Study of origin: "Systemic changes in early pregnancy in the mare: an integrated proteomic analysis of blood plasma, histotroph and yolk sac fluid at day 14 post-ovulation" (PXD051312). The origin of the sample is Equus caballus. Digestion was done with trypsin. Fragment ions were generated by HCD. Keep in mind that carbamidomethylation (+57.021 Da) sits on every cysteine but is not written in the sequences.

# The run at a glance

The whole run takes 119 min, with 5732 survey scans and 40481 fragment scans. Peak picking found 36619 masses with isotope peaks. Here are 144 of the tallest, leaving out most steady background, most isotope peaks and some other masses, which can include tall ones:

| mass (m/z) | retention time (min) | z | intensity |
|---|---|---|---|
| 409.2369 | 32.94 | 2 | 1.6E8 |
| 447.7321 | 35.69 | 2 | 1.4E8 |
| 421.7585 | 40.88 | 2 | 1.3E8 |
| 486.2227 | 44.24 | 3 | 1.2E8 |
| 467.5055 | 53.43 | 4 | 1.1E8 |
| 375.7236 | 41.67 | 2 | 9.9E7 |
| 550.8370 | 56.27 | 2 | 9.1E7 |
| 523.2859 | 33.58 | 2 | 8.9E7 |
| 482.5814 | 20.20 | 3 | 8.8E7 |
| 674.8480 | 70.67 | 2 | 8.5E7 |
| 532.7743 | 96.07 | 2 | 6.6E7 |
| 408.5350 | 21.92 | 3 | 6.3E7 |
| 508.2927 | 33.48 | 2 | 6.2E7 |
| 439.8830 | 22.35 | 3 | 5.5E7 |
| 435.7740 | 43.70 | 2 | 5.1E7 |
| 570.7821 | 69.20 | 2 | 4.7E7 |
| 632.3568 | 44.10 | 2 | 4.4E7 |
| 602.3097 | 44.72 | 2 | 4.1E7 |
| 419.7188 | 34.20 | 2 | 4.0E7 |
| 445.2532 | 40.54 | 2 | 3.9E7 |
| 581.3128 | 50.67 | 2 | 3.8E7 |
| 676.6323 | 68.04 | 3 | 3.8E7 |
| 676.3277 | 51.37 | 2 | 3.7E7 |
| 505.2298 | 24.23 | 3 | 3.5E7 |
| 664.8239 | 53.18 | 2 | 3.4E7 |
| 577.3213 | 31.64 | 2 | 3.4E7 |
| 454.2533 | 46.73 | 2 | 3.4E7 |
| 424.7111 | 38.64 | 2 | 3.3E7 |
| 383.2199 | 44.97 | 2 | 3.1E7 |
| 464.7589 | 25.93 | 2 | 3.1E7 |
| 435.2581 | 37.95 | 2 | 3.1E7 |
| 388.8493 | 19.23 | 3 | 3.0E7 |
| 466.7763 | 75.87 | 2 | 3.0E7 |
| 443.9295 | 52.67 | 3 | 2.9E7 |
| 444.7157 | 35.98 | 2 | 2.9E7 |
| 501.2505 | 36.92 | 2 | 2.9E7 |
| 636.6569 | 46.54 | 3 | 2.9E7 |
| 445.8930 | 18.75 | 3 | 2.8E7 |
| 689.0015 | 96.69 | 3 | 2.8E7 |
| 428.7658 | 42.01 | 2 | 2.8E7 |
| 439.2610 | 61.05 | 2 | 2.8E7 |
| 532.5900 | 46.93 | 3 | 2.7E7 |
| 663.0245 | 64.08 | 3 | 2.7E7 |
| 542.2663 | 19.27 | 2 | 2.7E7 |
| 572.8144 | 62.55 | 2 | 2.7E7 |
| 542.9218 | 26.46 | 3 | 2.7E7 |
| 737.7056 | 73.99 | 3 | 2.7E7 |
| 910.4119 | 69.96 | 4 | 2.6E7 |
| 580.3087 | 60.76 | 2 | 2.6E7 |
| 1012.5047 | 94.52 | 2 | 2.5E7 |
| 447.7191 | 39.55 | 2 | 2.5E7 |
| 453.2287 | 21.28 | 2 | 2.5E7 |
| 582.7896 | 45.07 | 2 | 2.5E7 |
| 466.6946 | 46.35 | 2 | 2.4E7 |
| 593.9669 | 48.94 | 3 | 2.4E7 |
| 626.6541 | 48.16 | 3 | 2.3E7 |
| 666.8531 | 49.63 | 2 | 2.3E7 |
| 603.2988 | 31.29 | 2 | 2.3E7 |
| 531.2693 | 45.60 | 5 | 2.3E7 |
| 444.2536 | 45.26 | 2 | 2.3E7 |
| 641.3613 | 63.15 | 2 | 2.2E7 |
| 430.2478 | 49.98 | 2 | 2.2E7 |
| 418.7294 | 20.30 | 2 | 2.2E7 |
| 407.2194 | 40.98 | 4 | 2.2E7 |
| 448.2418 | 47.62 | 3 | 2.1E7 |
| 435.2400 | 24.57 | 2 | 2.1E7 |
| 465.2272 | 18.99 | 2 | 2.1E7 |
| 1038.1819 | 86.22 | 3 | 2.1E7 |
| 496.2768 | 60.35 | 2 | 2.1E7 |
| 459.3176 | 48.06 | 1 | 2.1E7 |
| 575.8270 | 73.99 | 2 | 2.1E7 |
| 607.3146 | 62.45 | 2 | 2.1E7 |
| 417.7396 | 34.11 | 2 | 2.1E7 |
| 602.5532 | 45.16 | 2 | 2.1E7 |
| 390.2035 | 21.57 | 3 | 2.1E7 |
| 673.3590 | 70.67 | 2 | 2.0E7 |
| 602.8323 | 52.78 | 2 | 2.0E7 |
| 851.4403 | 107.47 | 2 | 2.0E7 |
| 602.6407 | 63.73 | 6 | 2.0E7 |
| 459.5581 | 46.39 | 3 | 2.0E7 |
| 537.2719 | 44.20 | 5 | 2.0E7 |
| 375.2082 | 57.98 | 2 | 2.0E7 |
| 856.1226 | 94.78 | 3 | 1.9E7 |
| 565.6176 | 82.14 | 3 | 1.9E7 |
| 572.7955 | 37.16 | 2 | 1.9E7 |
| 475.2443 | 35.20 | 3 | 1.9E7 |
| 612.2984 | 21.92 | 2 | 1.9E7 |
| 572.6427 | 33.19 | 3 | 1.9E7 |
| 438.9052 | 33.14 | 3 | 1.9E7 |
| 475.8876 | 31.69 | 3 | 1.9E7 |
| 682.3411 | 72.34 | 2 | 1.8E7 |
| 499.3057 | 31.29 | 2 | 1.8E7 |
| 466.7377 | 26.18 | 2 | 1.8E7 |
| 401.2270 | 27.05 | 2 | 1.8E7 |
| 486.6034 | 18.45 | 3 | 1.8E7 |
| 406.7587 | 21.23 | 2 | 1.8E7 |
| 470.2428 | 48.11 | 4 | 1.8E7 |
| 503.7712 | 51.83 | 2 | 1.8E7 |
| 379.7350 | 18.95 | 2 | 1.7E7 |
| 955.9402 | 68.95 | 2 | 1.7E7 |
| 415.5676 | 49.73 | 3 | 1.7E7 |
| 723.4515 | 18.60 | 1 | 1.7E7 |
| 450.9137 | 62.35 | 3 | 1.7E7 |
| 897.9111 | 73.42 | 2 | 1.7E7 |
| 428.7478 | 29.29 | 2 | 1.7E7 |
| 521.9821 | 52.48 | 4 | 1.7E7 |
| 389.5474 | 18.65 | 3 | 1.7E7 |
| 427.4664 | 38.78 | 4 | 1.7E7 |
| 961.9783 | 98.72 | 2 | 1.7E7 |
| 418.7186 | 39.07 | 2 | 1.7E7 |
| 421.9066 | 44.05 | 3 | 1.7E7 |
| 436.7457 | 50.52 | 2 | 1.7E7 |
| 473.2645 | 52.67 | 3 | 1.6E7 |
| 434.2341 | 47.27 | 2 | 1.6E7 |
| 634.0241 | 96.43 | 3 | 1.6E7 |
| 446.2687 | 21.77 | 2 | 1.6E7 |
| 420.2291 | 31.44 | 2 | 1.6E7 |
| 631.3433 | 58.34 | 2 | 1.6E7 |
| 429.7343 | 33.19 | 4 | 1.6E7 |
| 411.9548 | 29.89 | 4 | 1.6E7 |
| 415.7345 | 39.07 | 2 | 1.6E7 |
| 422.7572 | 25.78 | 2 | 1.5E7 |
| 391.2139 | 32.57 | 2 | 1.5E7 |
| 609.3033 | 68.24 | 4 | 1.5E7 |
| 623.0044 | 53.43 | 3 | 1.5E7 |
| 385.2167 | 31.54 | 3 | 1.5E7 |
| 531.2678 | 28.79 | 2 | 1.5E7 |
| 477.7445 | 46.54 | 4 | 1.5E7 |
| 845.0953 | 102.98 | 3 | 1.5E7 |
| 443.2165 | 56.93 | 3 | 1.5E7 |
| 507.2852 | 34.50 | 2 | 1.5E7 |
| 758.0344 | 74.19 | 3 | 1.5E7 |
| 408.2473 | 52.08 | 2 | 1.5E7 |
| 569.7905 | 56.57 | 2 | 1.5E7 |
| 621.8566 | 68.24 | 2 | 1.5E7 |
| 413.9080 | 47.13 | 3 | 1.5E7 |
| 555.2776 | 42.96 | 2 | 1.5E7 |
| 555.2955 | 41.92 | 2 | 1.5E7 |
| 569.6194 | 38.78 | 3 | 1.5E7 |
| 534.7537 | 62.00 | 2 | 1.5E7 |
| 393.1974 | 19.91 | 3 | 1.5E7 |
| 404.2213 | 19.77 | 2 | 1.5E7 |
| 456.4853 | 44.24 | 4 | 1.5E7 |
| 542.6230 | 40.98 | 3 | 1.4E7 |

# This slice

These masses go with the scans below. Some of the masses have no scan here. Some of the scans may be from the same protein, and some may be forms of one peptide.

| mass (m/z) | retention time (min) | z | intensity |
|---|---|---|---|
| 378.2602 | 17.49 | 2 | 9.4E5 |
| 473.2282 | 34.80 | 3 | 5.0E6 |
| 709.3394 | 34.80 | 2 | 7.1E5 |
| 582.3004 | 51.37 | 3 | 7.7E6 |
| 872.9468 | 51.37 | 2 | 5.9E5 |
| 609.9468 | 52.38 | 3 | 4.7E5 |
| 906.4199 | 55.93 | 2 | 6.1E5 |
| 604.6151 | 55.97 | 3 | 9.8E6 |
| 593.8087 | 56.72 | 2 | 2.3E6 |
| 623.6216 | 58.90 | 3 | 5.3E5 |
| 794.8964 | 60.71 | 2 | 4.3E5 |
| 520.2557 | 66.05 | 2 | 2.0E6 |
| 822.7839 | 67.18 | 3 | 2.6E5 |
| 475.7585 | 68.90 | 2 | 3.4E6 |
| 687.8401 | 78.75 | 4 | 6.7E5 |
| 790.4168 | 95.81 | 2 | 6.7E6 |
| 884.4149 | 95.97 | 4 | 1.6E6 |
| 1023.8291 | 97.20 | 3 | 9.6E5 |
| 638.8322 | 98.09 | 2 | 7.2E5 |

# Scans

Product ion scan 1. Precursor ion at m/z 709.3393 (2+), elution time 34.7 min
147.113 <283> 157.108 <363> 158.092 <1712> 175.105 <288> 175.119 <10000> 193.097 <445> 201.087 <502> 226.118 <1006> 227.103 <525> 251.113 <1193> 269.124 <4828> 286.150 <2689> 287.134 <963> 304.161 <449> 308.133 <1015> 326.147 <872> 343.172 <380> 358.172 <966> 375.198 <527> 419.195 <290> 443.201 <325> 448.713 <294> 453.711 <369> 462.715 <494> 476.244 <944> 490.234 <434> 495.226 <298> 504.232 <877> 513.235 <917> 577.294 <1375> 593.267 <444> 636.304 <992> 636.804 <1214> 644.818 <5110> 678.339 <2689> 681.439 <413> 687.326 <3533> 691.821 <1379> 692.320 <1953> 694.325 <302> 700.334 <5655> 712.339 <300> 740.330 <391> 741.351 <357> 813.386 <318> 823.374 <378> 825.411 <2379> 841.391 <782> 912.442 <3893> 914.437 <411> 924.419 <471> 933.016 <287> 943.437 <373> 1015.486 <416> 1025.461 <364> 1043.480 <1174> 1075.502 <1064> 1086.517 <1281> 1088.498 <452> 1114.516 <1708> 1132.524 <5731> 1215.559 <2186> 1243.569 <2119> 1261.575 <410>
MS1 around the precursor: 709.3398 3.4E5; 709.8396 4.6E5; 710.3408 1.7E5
First choice: ERGYSFTTTAER
P(correct): 0.99
Protein: Actin, cytoplasmic 1 (ACTB, P60708)
Assigned peaks: 175.12 is y1, 304.16 is y2, 375.20 is y3, 476.24 is y4, 577.29 is y5, 678.34 is y6, 825.41 is y7, 912.44 is y8, 1075.50 is y9, 1132.52 is y10, 644.82 is y11 2+, 286.15 is b2, 343.17 is b3, 593.27 is b5, 740.33 is b6, 841.39 is b7, 1043.48 is b9, 1114.52 is b10, 1243.57 is b11, 157.11 is y1-H2O, 158.09 is y1-NH3, 287.13 is y2-NH3, 358.17 is y3-NH3, 636.30 is y11-NH3 2+, 269.12 is b2-NH3, 326.15 is b3-NH3, 823.37 is b7-H2O, 924.42 is b8-H2O, 462.72 is b8-H2O 2+, 1025.46 is b9-H2O, 513.24 is b9-H2O 2+, 712.34 is a6, 813.39 is a7, 1015.49 is a9, 1086.52 is a10, 1215.56 is a11, 700.33 is parent-H2O 2+, 201.09 is int AE, 636.80 is y11-NH3 2+ 13C

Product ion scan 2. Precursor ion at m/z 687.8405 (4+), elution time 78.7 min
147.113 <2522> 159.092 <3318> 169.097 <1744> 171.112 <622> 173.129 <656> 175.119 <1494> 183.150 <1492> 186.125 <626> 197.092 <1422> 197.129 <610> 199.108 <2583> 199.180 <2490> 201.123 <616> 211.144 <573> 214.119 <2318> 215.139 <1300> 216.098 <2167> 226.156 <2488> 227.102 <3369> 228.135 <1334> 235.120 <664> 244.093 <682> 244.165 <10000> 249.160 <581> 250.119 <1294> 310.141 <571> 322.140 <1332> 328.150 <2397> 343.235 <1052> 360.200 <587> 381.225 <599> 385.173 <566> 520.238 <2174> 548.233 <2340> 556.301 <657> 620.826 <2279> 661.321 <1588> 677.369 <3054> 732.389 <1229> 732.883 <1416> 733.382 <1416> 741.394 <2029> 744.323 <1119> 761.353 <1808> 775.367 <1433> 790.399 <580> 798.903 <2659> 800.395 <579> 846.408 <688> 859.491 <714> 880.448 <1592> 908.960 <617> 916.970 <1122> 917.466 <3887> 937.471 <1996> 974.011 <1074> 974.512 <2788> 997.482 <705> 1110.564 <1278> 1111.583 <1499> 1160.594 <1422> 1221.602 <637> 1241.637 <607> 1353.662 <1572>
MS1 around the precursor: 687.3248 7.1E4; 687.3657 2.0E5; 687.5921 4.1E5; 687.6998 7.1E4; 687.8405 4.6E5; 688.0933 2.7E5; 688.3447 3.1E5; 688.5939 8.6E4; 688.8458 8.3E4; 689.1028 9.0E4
First choice: none found

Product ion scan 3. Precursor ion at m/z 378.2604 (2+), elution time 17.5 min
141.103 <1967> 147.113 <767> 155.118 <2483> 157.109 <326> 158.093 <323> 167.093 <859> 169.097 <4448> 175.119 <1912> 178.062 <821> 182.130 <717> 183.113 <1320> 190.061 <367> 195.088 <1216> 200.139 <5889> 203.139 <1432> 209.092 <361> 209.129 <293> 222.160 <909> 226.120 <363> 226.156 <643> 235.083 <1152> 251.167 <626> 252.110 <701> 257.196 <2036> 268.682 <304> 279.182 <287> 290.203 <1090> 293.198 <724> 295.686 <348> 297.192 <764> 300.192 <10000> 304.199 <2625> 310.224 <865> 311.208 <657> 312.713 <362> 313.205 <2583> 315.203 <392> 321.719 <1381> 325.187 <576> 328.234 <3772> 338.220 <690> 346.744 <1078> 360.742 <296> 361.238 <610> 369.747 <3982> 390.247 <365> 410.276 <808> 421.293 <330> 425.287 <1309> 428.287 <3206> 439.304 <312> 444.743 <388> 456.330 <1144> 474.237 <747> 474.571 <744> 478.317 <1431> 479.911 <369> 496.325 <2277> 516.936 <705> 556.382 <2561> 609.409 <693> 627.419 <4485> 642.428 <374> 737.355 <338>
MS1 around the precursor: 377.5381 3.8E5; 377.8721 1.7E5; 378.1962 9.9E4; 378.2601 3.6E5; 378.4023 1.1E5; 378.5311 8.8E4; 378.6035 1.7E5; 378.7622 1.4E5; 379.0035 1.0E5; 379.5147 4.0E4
First choice: KAPKALK
P(correct): 0.80
Protein: KIAA2012 (KIAA2012, F6YAR8), if the peptide is right
Assigned peaks: 147.11 is y1, 556.38 is y5, 627.42 is y6, 200.14 is b2, 297.19 is b3, 425.29 is b4, 496.33 is b5, 609.41 is b6, 182.13 is b2-H2O, 183.11 is b2-NH3, 279.18 is b3-H2O, 478.32 is b5-H2O, 369.75 is parent-NH3 2+, 410.28 is int PKAL

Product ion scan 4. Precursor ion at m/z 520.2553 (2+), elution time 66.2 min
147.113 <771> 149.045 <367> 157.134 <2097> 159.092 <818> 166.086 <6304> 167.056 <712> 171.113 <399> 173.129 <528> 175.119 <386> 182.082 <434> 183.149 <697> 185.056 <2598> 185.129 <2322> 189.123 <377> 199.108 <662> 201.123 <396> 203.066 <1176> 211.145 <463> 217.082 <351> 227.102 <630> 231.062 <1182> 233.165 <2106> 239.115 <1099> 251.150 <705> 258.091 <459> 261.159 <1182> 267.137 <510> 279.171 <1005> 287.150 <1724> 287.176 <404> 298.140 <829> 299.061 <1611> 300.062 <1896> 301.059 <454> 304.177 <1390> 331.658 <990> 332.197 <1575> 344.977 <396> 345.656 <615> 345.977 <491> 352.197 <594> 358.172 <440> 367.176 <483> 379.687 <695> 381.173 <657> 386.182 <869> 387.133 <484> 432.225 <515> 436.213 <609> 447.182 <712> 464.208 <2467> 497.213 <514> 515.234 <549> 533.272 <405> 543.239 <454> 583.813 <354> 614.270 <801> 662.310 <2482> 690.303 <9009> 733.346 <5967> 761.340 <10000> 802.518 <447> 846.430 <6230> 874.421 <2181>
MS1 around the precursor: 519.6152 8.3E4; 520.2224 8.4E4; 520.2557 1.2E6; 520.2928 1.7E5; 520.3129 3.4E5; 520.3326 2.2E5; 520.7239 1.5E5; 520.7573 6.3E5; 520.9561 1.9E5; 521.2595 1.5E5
First choice: FRCPEALF
P(correct): 0.75
Runners-up: FRCPEAIF (confidence 0.25)
Protein: Actin, cytoplasmic 1 (ACTB, P60708)
Assigned peaks for the first candidate: 166.09 is y1, 279.17 is y2, 304.18 is b2, 464.21 is b3, 690.30 is b5, 345.66 is b5 2+, 761.34 is b6, 381.17 is b6 2+, 874.42 is b7, 261.16 is y2-H2O, 332.20 is y3-H2O, 287.15 is b2-NH3, 447.18 is b3-NH3, 436.21 is a3, 662.31 is a5, 733.35 is a6, 846.43 is a7, 157.13 is int AL-CO, 185.13 is int AL, 199.11 is int PE-CO, 227.10 is int PE, 258.09 is int CP, 298.14 is int PEA, 387.13 is int CPE, 543.24 is int RCPE

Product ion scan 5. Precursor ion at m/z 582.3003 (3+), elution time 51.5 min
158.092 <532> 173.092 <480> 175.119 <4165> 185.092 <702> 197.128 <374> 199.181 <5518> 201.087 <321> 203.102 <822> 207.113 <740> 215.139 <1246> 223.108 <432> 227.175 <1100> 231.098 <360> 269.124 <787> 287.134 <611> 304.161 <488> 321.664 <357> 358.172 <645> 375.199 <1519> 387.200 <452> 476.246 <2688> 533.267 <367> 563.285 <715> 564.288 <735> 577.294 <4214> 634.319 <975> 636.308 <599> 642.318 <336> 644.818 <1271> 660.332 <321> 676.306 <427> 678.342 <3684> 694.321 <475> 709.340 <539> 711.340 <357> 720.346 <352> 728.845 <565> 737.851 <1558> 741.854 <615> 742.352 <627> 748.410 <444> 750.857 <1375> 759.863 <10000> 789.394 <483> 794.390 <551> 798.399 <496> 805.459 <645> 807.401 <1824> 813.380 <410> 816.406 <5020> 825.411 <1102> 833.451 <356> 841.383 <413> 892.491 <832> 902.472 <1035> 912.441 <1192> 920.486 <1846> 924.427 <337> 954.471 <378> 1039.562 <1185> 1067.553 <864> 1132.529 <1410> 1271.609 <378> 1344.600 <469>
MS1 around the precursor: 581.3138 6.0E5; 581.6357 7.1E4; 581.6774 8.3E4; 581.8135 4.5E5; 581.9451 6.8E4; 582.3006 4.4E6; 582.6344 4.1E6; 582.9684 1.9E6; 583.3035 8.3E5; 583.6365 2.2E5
Relative to scan 1, this peptide measures about 327.22 Da heavier. The peaks in common include that scan's y3, y4, y5, y6, y7, y8, y10 and y11 2+. Shifted by that mass: that scan's b5 to 920.49 (b8 here), b6 to 1067.55 (b9 here).
First choice: ILTERGYSFTTTAER
P(correct): 0.99
Protein: Actin, cytoplasmic 1 (ACTB, P60708)
Assigned peaks: 175.12 is y1, 304.16 is y2, 375.20 is y3, 476.25 is y4, 577.29 is y5, 678.34 is y6, 825.41 is y7, 912.44 is y8, 1132.53 is y10, 644.82 is y11 2+, 709.34 is y12 2+, 759.86 is y13 2+, 816.41 is y14 2+, 227.18 is b2, 833.45 is b7, 920.49 is b8, 1067.55 is b9, 158.09 is y1-NH3, 287.13 is y2-NH3, 358.17 is y3-NH3, 660.33 is y6-H2O, 807.40 is y7-H2O, 1271.61 is y11-NH3, 636.31 is y11-NH3 2+, 750.86 is y13-H2O 2+, 902.47 is b8-H2O, 199.18 is a2, 805.46 is a7, 892.49 is a8, 1039.56 is a9, 173.09 is int TA, 185.09 is int TT-H2O, 197.13 is int LT-H2O, 201.09 is int AE, 203.10 is int TT, 215.14 is int LT, 231.10 is int TE, 387.20 is int TER

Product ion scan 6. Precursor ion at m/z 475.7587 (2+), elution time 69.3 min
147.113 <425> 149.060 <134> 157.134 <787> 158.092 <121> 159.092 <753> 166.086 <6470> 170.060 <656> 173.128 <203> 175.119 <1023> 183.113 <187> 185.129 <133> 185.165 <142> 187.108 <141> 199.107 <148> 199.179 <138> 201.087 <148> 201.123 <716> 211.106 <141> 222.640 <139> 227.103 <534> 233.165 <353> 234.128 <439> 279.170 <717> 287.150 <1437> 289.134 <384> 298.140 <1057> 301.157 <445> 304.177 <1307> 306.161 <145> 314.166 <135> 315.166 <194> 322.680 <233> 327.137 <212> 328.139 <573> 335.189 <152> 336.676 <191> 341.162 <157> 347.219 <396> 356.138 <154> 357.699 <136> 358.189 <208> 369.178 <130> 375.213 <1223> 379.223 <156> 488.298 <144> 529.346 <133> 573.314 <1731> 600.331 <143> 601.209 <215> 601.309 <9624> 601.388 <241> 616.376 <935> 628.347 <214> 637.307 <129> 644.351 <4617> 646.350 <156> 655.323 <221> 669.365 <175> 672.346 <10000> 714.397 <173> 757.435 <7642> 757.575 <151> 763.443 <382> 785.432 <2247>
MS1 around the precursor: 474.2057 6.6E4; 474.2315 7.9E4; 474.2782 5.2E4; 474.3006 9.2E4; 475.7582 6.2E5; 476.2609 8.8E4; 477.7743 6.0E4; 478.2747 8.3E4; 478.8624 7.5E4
First choice: FRAPEALF
P(correct): 0.95
Protein: a variant or close relative of Actin, cytoplasmic 1 (ACTB, P60708)
Assigned peaks: 166.09 is y1, 279.17 is y2, 304.18 is b2, 375.21 is b3, 601.31 is b5, 301.16 is b5 2+, 672.35 is b6, 336.68 is b6 2+, 785.43 is b7, 287.15 is b2-NH3, 358.19 is b3-NH3, 655.32 is b6-NH3, 347.22 is a3, 573.31 is a5, 644.35 is a6, 757.44 is a7, 157.13 is int AL-CO, 185.13 is int AL, 199.11 is int PE-CO, 201.09 is int EA, 227.10 is int PE, 298.14 is int APE, 369.18 is int APEA

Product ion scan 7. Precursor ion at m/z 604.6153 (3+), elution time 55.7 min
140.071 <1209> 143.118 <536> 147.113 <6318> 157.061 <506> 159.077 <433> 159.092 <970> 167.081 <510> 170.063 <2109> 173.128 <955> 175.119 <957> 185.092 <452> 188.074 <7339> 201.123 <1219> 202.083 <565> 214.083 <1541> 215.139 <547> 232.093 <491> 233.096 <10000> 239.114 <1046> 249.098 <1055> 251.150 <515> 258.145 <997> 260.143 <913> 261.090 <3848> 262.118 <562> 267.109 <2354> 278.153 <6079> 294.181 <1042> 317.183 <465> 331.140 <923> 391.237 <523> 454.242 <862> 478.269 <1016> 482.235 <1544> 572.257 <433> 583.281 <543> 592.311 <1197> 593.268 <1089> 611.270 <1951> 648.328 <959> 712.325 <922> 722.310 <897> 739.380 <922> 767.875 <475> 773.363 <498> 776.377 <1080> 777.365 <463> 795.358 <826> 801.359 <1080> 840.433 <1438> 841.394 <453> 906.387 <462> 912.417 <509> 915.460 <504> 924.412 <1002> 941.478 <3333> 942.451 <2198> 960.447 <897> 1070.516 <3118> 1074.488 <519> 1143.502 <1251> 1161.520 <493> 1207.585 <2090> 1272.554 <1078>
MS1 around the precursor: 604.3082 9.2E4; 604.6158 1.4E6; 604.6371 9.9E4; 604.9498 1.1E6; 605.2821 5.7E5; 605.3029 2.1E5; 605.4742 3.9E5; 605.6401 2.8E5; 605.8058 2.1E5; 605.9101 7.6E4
First choice: MESSGIHETTFNSIMK
P(correct): 0.99
Protein: a variant or close relative of Actin, cytoplasmic 1 (ACTB, P60708)
Assigned peaks: 147.11 is y1, 278.15 is y2, 391.24 is y3, 478.27 is y4, 592.31 is y5, 739.38 is y6, 840.43 is y7, 941.48 is y8, 1070.52 is y9, 1207.59 is y10, 776.38 is y14 2+, 261.09 is b2, 260.14 is y2-H2O, 233.10 is a2, 173.13 is int SI-CO, 201.12 is int SI, 202.08 is int NS, 214.08 is int SSG-H2O, 232.09 is int SSG, 239.11 is int HE-CO, 249.10 is int HE-H2O, 251.15 is int IH, 258.15 is int SGI, 262.12 is int FN, 267.11 is int HE

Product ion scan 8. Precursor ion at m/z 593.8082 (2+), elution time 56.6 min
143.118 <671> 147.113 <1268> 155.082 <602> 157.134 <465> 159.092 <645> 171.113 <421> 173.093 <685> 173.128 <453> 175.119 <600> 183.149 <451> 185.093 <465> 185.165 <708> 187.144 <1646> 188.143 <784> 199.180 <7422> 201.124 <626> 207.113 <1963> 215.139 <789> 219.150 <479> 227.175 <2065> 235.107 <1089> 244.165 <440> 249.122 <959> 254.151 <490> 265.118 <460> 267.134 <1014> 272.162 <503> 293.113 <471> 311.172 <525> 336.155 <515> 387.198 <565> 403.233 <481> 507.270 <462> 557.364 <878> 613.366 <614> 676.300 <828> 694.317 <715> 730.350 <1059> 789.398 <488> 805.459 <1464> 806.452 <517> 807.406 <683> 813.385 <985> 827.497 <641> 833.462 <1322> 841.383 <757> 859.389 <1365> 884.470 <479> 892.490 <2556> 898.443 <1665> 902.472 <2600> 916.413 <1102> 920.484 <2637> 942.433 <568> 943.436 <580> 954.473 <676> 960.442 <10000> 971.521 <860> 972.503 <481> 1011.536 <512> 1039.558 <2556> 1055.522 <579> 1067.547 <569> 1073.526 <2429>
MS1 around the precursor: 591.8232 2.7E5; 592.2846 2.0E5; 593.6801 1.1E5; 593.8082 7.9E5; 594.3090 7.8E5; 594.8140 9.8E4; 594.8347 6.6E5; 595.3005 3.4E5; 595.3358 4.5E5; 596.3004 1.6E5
Compared with scan 5, the neutral mass is about 558.28 Da lighter. Shared peaks include that scan's b2, b8 and b9. Moved by the same mass: scan 5's y7 to 267.13 (y2 here).
First choice: ILTERGYSFT
P(correct): 0.99
Protein: Actin, cytoplasmic 1 (ACTB, P60708)
Assigned peaks: 267.13 is y2, 730.35 is y6, 859.39 is y7, 960.44 is y8, 1073.53 is y9, 227.18 is b2, 613.37 is b5, 920.48 is b8, 1067.55 is b9, 249.12 is y2-H2O, 336.16 is y3-H2O, 841.38 is y7-H2O, 942.43 is y8-H2O, 1055.52 is y9-H2O, 902.47 is b8-H2O, 199.18 is a2, 892.49 is a8, 1039.56 is a9, 187.14 is int LT-CO, 207.11 is int SF-CO, 215.14 is int LT, 235.11 is int SF, 387.20 is int TER, 943.44 is y8-H2O 13C

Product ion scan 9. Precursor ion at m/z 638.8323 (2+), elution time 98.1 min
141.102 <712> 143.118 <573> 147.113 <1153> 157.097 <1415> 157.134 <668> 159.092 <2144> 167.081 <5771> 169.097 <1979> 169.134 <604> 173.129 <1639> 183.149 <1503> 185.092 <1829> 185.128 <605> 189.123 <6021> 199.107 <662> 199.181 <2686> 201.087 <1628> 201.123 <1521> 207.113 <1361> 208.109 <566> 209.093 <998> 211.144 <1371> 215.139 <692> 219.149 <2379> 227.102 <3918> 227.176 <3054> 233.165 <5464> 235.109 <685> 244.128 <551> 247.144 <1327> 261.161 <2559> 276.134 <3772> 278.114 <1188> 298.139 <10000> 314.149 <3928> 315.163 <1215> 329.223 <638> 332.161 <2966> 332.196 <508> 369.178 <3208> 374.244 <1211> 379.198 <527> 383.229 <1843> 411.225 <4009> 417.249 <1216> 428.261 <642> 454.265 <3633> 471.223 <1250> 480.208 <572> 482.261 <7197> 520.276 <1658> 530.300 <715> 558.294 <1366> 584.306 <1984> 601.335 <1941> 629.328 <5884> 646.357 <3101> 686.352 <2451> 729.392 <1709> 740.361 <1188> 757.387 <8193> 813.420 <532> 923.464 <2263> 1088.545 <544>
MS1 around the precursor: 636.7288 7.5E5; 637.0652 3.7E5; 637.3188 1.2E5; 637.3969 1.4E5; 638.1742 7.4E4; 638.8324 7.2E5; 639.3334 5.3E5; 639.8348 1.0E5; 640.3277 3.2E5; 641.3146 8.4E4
First choice: APEALFQPSFLG
P(correct): 0.99
Protein: a variant or close relative of Actin, cytoplasmic 1 (ACTB, P60708)
Assigned peaks: 189.12 is y2, 520.28 is y5, 169.10 is b2, 298.14 is b3, 369.18 is b4, 482.26 is b5, 629.33 is b6, 757.39 is b7, 1088.55 is b10, 740.36 is b7-NH3, 923.46 is b9-H2O, 141.10 is a2, 454.27 is a5, 601.34 is a6, 729.39 is a7, 314.15 is int PSF-H2O, 332.16 is int PSF, 332.20 is int ALF, 411.23 is int PEAL, 558.29 is int PEALF, 686.35 is int PEALFQ

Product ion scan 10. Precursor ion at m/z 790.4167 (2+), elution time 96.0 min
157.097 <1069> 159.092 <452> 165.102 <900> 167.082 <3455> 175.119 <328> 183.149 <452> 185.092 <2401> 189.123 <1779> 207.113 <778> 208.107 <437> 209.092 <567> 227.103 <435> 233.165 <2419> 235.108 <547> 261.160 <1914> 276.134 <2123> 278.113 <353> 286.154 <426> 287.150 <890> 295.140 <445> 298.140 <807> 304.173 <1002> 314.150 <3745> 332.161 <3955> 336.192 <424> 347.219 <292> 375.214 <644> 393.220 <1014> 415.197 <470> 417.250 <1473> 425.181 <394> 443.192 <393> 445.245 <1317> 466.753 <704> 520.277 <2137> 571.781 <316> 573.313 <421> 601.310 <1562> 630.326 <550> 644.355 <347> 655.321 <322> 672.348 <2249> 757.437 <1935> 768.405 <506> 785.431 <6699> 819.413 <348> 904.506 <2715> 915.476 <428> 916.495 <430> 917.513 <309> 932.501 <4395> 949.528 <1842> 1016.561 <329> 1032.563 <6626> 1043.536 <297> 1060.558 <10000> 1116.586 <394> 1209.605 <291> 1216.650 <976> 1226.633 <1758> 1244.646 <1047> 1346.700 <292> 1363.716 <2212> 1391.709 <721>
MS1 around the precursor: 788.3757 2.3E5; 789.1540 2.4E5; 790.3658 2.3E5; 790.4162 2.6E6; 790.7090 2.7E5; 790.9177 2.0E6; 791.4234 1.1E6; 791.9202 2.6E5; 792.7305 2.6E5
Compared with scan 9, the neutral mass is about 303.17 Da heavier. The peaks in common include scan 9's y2 and y5. Shifted by that mass: that scan's b3 to 601.31 (b5 here), b4 to 672.35 (b6 here), b5 to 785.43 (b7 here), b6 to 932.50 (b8 here), b7 to 1060.56 (b9 here).
First choice: FRAPEALFQPSFLG
P(correct): 0.99
Protein: a variant or close relative of Actin, cytoplasmic 1 (ACTB, P60708)
Assigned peaks: 189.12 is y2, 336.19 is y3, 520.28 is y5, 375.21 is b3, 601.31 is b5, 672.35 is b6, 785.43 is b7, 393.22 is b7 2+, 932.50 is b8, 466.75 is b8 2+, 1060.56 is b9, 1244.65 is b11, 1391.71 is b12, 630.33 is y6-H2O, 287.15 is b2-NH3, 655.32 is b6-NH3, 768.41 is b7-NH3, 915.48 is b8-NH3, 1043.54 is b9-NH3, 1226.63 is b11-H2O, 347.22 is a3, 573.31 is a5, 644.36 is a6, 757.44 is a7, 904.51 is a8, 1032.56 is a9, 1216.65 is a11, 1363.72 is a12, 157.10 is int PS-CO, 167.08 is int PS-H2O, 185.09 is int PS, 207.11 is int SF-CO, 209.09 is int PE-H2O, 227.10 is int PE, 233.17 is int LF-CO, 235.11 is int SF, 261.16 is int LF, 276.13 is int FQ, 298.14 is int APE, 314.15 is int PSF-H2O, 332.16 is int PSF, 445.25 is int PSFL

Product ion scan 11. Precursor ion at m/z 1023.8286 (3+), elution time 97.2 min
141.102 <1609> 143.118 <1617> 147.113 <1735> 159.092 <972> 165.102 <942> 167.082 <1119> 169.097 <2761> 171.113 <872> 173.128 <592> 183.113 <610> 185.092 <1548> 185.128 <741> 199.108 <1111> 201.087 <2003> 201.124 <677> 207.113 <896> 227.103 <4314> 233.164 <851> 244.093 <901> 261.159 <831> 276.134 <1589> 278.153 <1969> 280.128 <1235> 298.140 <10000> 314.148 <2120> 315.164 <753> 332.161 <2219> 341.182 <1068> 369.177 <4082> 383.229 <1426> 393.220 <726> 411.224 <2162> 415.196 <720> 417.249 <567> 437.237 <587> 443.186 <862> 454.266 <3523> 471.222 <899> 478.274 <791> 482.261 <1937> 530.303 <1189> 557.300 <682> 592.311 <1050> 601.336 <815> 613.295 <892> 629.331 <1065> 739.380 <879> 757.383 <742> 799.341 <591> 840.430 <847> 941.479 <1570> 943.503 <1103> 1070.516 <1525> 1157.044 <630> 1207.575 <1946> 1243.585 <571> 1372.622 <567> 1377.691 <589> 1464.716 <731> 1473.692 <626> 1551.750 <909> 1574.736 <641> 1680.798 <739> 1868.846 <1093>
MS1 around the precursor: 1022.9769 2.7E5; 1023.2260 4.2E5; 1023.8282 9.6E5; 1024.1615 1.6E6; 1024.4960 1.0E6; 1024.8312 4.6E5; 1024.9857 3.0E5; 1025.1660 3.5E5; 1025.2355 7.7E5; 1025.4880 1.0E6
Compared with scan 7, this peptide measures about 1257.64 Da heavier. Shared peaks include that scan's y1, y2, y4, y5, y6, y7, y9 and y10.
First choice: APEALFQPSFLGMESSGIHETTFNSIMK
P(correct): 0.99
Protein: a variant or close relative of Actin, cytoplasmic 1 (ACTB, P60708)
Assigned peaks: 147.11 is y1, 278.15 is y2, 478.27 is y4, 592.31 is y5, 739.38 is y6, 840.43 is y7, 1070.52 is y9, 1207.58 is y10, 1377.69 is y12, 1464.72 is y13, 1551.75 is y14, 1680.80 is y15, 1868.85 is y17, 1157.04 is y21 2+, 169.10 is b2, 298.14 is b3, 369.18 is b4, 482.26 is b5, 629.33 is b6, 757.38 is b7, 941.48 is b9, 280.13 is b3-H2O, 141.10 is a2, 341.18 is a4, 454.27 is a5, 601.34 is a6, 143.12 is int LG-CO, 167.08 is int PS-H2O, 171.11 is int LG, 173.13 is int SI-CO, 183.11 is int SI-H2O, 185.09 is int PS, 185.13 is int AL, 199.11 is int PE-CO, 201.09 is int EA, 201.12 is int SI, 227.10 is int PE, 233.16 is int LF-CO, 261.16 is int LF, 276.13 is int FQ, 314.15 is int PSF-H2O, 315.16 is int NSI, 332.16 is int PSF, 411.22 is int PEAL

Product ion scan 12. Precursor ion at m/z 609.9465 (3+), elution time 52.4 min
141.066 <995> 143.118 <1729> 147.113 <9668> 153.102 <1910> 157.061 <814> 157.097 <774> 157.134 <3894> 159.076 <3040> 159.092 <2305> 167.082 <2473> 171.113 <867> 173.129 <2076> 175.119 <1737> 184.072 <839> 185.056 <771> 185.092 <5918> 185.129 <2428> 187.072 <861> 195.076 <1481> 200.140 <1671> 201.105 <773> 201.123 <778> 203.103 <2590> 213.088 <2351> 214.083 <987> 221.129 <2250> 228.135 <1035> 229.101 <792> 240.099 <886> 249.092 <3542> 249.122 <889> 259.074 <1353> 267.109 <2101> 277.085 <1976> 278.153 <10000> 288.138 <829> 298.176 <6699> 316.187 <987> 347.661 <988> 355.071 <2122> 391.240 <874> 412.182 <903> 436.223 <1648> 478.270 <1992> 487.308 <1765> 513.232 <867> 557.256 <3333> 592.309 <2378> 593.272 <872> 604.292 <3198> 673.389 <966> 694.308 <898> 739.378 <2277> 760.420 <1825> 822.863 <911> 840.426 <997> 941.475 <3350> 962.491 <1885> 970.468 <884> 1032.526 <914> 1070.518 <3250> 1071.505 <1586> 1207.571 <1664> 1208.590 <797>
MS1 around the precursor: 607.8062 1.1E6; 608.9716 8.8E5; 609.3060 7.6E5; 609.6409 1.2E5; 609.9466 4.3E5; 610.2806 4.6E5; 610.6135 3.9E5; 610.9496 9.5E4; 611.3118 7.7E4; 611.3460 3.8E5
Against scan 7, the neutral mass is about 15.99 Da heavier. Shared peaks include scan 7's y3, y4, y5, y6, y7, y8, y9 and y10. Shifted by that mass: scan 7's b2 to 277.09.
First choice: M(+15.99)ESSGIHETTFNSIMK
P(correct): 0.99
Protein: a variant or close relative of Actin, cytoplasmic 1 (ACTB, P60708)
Assigned peaks: 147.11 is y1, 278.15 is y2, 391.24 is y3, 478.27 is y4, 592.31 is y5, 739.38 is y6, 840.43 is y7, 941.48 is y8, 1070.52 is y9, 1207.57 is y10, 604.29 is y10 2+, 277.09 is b2, 213.09 is b2-CH4SO, 259.07 is b2-H2O, 557.26 is b6-CH4SO, 249.09 is a2

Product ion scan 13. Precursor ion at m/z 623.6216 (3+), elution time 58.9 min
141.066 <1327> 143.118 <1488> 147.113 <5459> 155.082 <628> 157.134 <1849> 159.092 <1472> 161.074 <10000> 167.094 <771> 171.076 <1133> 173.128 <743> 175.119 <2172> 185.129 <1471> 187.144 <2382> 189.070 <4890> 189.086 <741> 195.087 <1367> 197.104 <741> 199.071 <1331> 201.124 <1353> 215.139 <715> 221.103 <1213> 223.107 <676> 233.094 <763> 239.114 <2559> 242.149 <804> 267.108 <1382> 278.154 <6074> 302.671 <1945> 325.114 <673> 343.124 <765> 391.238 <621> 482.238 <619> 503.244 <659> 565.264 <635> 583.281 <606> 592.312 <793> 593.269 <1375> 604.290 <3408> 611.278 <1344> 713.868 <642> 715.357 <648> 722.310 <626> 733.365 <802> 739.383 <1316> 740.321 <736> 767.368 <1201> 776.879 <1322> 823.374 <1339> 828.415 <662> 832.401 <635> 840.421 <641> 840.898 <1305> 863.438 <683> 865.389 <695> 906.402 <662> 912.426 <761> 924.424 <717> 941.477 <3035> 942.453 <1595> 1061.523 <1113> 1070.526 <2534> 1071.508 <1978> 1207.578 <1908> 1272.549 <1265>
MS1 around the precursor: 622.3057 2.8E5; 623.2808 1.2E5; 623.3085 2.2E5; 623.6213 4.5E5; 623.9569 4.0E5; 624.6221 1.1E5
Against scan 7, this peptide measures about 57.02 Da heavier. The peaks in common include scan 7's y2, y3, y5, y6, y7, y8, y9 and y10.
First choice: GMESSGIHETTFNSIMK
P(correct): 0.99
Protein: a variant or close relative of Actin, cytoplasmic 1 (ACTB, P60708)
Assigned peaks: 147.11 is y1, 278.15 is y2, 391.24 is y3, 592.31 is y5, 739.38 is y6, 840.42 is y7, 941.48 is y8, 1070.53 is y9, 1207.58 is y10, 604.29 is y10 2+, 840.90 is y15 2+, 189.07 is b2, 767.37 is y14-H2O 2+, 161.07 is a2, 173.13 is int SI-CO, 201.12 is int SI, 239.11 is int HE-CO, 267.11 is int HE

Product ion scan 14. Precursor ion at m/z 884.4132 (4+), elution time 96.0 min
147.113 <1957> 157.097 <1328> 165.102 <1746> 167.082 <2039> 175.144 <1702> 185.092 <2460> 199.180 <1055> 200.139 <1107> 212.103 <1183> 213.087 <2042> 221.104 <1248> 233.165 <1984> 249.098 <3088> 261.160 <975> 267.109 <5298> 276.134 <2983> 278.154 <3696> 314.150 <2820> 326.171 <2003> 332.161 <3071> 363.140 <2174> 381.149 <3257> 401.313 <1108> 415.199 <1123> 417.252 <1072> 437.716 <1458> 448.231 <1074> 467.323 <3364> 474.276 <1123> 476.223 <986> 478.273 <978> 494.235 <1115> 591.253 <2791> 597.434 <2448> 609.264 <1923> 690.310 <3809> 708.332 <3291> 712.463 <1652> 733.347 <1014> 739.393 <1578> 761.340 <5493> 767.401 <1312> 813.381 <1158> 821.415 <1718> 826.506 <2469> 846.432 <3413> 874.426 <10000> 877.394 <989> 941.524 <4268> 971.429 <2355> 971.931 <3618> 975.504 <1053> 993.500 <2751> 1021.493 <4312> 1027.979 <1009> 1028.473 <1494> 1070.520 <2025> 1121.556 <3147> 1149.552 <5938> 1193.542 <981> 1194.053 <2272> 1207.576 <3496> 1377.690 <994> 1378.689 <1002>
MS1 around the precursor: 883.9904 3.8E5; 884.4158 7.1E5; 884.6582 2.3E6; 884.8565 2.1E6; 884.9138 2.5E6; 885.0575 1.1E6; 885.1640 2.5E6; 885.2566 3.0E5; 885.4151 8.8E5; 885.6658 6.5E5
First choice: FRCPEALFQPSFLGMESCGIHETTFNSIMK
P(correct): 0.99
Protein: Actin, cytoplasmic 1 (ACTB, P60708)
Assigned peaks: 147.11 is y1, 278.15 is y2, 478.27 is y4, 1070.52 is y9, 1207.58 is y10, 1377.69 is y12, 877.39 is y15 2+, 971.43 is y17 2+, 1027.98 is y18 2+, 1193.54 is y21 2+, 690.31 is b5, 761.34 is b6, 874.43 is b7, 437.72 is b7 2+, 1021.49 is b8, 1149.55 is b9, 733.35 is a6, 846.43 is a7, 993.50 is a8, 1121.56 is a9, 314.15 is int PSF-H2O, 332.16 is int PSF, 971.93 is y17 2+ 13C, 1028.47 is y18 2+ 13C, 1194.05 is y21 2+ 13C, 1378.69 is y12 13C

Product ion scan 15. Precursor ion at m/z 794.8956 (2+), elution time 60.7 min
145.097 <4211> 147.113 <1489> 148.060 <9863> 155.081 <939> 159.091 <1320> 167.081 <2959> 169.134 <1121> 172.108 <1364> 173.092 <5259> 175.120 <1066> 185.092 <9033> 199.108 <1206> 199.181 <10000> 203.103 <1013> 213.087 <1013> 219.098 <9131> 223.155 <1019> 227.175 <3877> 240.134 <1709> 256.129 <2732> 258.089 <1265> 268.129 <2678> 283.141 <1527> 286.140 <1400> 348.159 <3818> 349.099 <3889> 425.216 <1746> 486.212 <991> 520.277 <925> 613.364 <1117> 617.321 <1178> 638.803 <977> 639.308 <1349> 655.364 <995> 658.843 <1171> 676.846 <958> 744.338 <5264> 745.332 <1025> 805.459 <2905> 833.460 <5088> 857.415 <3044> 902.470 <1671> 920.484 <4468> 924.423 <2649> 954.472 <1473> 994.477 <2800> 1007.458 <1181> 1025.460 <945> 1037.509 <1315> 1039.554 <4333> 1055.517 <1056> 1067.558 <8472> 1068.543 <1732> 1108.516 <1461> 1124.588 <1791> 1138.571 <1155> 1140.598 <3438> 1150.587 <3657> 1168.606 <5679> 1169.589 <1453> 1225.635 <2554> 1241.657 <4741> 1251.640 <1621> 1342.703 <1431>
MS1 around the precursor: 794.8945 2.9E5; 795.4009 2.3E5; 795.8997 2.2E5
Against scan 5, this peptide measures about 156.10 Da lighter. The peaks in common include scan 5's b2, b7, b8 and b9. Moved by the same mass: scan 5's y2 to 148.06 (y1 here), y3 to 219.10 (y2 here).
First choice: ILTERGYSFTTTAE
P(correct): 0.99
Protein: Actin, cytoplasmic 1 (ACTB, P60708)
Assigned peaks: 148.06 is y1, 219.10 is y2, 227.18 is b2, 613.36 is b5, 833.46 is b7, 920.48 is b8, 1067.56 is b9, 1168.61 is b10, 902.47 is b8-H2O, 1150.59 is b10-H2O, 1251.64 is b11-H2O, 676.85 is b12-H2O 2+, 199.18 is a2, 805.46 is a7, 1039.55 is a9, 1140.60 is a10

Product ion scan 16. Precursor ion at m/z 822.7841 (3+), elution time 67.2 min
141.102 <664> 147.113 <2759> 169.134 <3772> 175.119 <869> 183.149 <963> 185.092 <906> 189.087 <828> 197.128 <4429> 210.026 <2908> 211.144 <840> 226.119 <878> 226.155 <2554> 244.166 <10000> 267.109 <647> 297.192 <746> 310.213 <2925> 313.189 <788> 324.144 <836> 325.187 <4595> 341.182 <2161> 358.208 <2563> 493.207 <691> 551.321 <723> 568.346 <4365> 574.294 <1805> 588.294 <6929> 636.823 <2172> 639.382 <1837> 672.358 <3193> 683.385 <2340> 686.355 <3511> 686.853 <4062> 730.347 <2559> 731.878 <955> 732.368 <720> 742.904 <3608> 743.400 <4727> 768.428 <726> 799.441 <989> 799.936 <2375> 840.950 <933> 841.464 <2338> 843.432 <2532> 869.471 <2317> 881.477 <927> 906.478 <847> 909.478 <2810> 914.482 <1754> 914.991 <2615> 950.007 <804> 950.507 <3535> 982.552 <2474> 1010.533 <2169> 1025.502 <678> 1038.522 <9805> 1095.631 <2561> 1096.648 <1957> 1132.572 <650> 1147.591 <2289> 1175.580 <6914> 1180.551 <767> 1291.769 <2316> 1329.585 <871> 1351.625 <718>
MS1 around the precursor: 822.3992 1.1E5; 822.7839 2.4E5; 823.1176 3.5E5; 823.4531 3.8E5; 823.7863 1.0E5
First choice: NELRVAPEEHPVLLTEAPLNPK
P(correct): 0.99
Protein: Actin, cytoplasmic 1 (ACTB, P60708)
Assigned peaks: 147.11 is y1, 244.17 is y2, 358.21 is y3, 568.35 is y5, 639.38 is y6, 768.43 is y7, 869.47 is y8, 982.55 is y9, 1095.63 is y10, 1291.77 is y12, 683.39 is b6, 909.48 is b8, 1038.52 is b9, 1175.58 is b10, 588.29 is b10 2+, 636.82 is b11 2+, 686.36 is b12 2+, 742.90 is b13 2+, 799.44 is b14 2+, 914.48 is b16 2+, 950.01 is b17 2+, 226.16 is y2-H2O, 341.18 is y3-NH3, 551.32 is y5-NH3, 840.95 is b15-H2O 2+, 1010.53 is a9, 1147.59 is a10, 169.13 is int PV-CO, 183.15 is int PL-CO, 197.13 is int PV, 211.14 is int PL, 267.11 is int EH, 310.21 is int PVL, 325.19 is int PLN, 493.21 is int PEEH, 686.85 is b12 2+ 13C, 743.40 is b13 2+ 13C, 914.99 is b16 2+ 13C

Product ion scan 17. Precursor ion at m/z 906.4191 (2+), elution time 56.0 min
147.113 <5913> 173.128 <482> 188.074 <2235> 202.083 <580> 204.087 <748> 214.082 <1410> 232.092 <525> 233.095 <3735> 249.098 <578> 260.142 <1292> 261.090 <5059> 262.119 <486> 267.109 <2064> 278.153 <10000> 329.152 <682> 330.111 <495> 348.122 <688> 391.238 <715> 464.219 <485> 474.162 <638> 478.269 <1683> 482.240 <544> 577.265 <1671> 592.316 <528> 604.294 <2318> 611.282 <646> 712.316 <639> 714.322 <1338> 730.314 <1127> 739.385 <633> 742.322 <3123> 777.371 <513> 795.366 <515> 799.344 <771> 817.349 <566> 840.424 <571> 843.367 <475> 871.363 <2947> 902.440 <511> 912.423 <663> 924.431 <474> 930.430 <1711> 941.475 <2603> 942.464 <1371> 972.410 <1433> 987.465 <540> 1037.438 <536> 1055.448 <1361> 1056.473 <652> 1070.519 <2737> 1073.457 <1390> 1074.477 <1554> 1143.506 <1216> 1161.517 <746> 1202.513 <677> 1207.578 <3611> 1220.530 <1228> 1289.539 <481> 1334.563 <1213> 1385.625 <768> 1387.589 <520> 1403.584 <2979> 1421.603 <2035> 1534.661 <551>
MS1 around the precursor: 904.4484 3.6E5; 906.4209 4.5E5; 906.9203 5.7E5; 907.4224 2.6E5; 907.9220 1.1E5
The same neutral mass as scan 7, in a different charge state and at about the same time. The peaks in common include that scan's y3, y4, y5, y6, y7, y8, y9 and y10.
First choice: MESSGIHETTFNSIMK
P(correct): 0.99
Protein: a variant or close relative of Actin, cytoplasmic 1 (ACTB, P60708)
Assigned peaks: 147.11 is y1, 278.15 is y2, 391.24 is y3, 478.27 is y4, 592.32 is y5, 739.39 is y6, 840.42 is y7, 941.48 is y8, 1070.52 is y9, 1207.58 is y10, 604.29 is y10 2+, 261.09 is b2, 348.12 is b3, 742.32 is b7, 871.36 is b8, 972.41 is b9, 1073.46 is b10, 1220.53 is b11, 1334.56 is b12, 1421.60 is b13, 260.14 is y2-H2O, 330.11 is b3-H2O, 474.16 is b5-H2O, 1055.45 is b10-H2O, 1202.51 is b11-H2O, 1403.58 is b13-H2O, 233.10 is a2, 714.32 is a7, 843.37 is a8, 202.08 is int NS, 214.08 is int SSG-H2O, 232.09 is int SSG, 249.10 is int HE-H2O, 262.12 is int FN, 267.11 is int HE

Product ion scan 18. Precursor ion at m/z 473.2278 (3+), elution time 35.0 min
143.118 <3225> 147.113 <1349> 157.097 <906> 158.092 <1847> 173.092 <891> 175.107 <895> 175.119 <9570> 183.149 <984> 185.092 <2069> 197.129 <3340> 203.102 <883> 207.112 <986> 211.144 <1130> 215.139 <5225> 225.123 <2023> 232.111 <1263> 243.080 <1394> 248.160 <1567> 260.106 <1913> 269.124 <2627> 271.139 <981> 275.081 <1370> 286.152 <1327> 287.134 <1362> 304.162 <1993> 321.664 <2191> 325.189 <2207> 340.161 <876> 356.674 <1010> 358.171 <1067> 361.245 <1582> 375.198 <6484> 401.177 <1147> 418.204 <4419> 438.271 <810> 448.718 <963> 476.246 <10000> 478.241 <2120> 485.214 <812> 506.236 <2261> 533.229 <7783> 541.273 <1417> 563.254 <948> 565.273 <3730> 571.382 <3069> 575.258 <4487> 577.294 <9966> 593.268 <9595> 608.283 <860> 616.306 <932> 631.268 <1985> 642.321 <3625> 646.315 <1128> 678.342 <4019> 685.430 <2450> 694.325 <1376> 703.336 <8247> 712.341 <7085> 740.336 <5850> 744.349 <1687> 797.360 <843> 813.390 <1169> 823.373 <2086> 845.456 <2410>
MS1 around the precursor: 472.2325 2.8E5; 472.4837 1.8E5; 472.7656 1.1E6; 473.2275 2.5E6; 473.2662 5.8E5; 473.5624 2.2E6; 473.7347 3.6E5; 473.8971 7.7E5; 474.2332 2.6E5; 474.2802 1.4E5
The same neutral mass as scan 1, at another charge and at about the same time. Recurring here: scan 1's b5, b6, y1, y2, y3, y4, y5 and y6.
First choice: ERGYSFTTTAER
P(correct): 0.99
Protein: Actin, cytoplasmic 1 (ACTB, P60708)
Assigned peaks: 175.12 is y1, 304.16 is y2, 375.20 is y3, 476.25 is y4, 577.29 is y5, 678.34 is y6, 286.15 is b2, 506.24 is b4, 593.27 is b5, 740.34 is b6, 158.09 is y1-NH3, 287.13 is y2-NH3, 358.17 is y3-NH3, 269.12 is b2-NH3, 575.26 is b5-H2O, 823.37 is b7-H2O, 478.24 is a4, 565.27 is a5, 712.34 is a6, 173.09 is int TA, 175.11 is int TT-CO, 185.09 is int TT-H2O, 203.10 is int TT

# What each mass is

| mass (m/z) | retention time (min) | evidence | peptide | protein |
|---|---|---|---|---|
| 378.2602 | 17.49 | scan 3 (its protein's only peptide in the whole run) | KAPKALK (uncertain) | KIAA2012 (F6YAR8), if the peptide is right (rests on one peptide) |
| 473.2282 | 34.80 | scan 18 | ERGYSFTTTAER | ACTB |
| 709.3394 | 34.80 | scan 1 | ERGYSFTTTAER | ACTB |
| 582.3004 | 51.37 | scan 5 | ILTERGYSFTTTAER | ACTB |
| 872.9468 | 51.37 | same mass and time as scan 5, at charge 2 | ILTERGYSFTTTAER | ACTB |
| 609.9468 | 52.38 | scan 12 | M(+15.99)ESSGIHETTFNSIMK | a variant or close relative of ACTB |
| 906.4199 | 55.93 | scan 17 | MESSGIHETTFNSIMK | a variant or close relative of ACTB |
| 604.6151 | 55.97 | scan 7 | MESSGIHETTFNSIMK | a variant or close relative of ACTB |
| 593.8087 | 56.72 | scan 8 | ILTERGYSFT | ACTB |
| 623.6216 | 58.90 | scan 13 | GMESSGIHETTFNSIMK | a variant or close relative of ACTB |
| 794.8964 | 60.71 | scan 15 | ILTERGYSFTTTAE | ACTB |
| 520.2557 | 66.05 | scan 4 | FRCPEALF (I or L uncertain) | ACTB |
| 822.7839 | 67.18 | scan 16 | NELRVAPEEHPVLLTEAPLNPK | ACTB |
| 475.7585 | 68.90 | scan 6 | FRAPEALF | a variant or close relative of ACTB |
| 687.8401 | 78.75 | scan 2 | unlabelled | - |
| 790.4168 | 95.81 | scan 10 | FRAPEALFQPSFLG | a variant or close relative of ACTB |
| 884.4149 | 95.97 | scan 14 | FRCPEALFQPSFLGMESCGIHETTFNSIMK | ACTB |
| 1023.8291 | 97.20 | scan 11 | APEALFQPSFLGMESSGIHETTFNSIMK | a variant or close relative of ACTB |
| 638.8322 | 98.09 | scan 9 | APEALFQPSFLG | a variant or close relative of ACTB |

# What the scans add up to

- Scans 1, 4, 5, 6, 7, 8, 9, 10, 11, 12, 13, 14, 15, 16, 17 and 18: 13 peptides of Actin, cytoplasmic 1 (ACTB, P60708) or of its close relatives.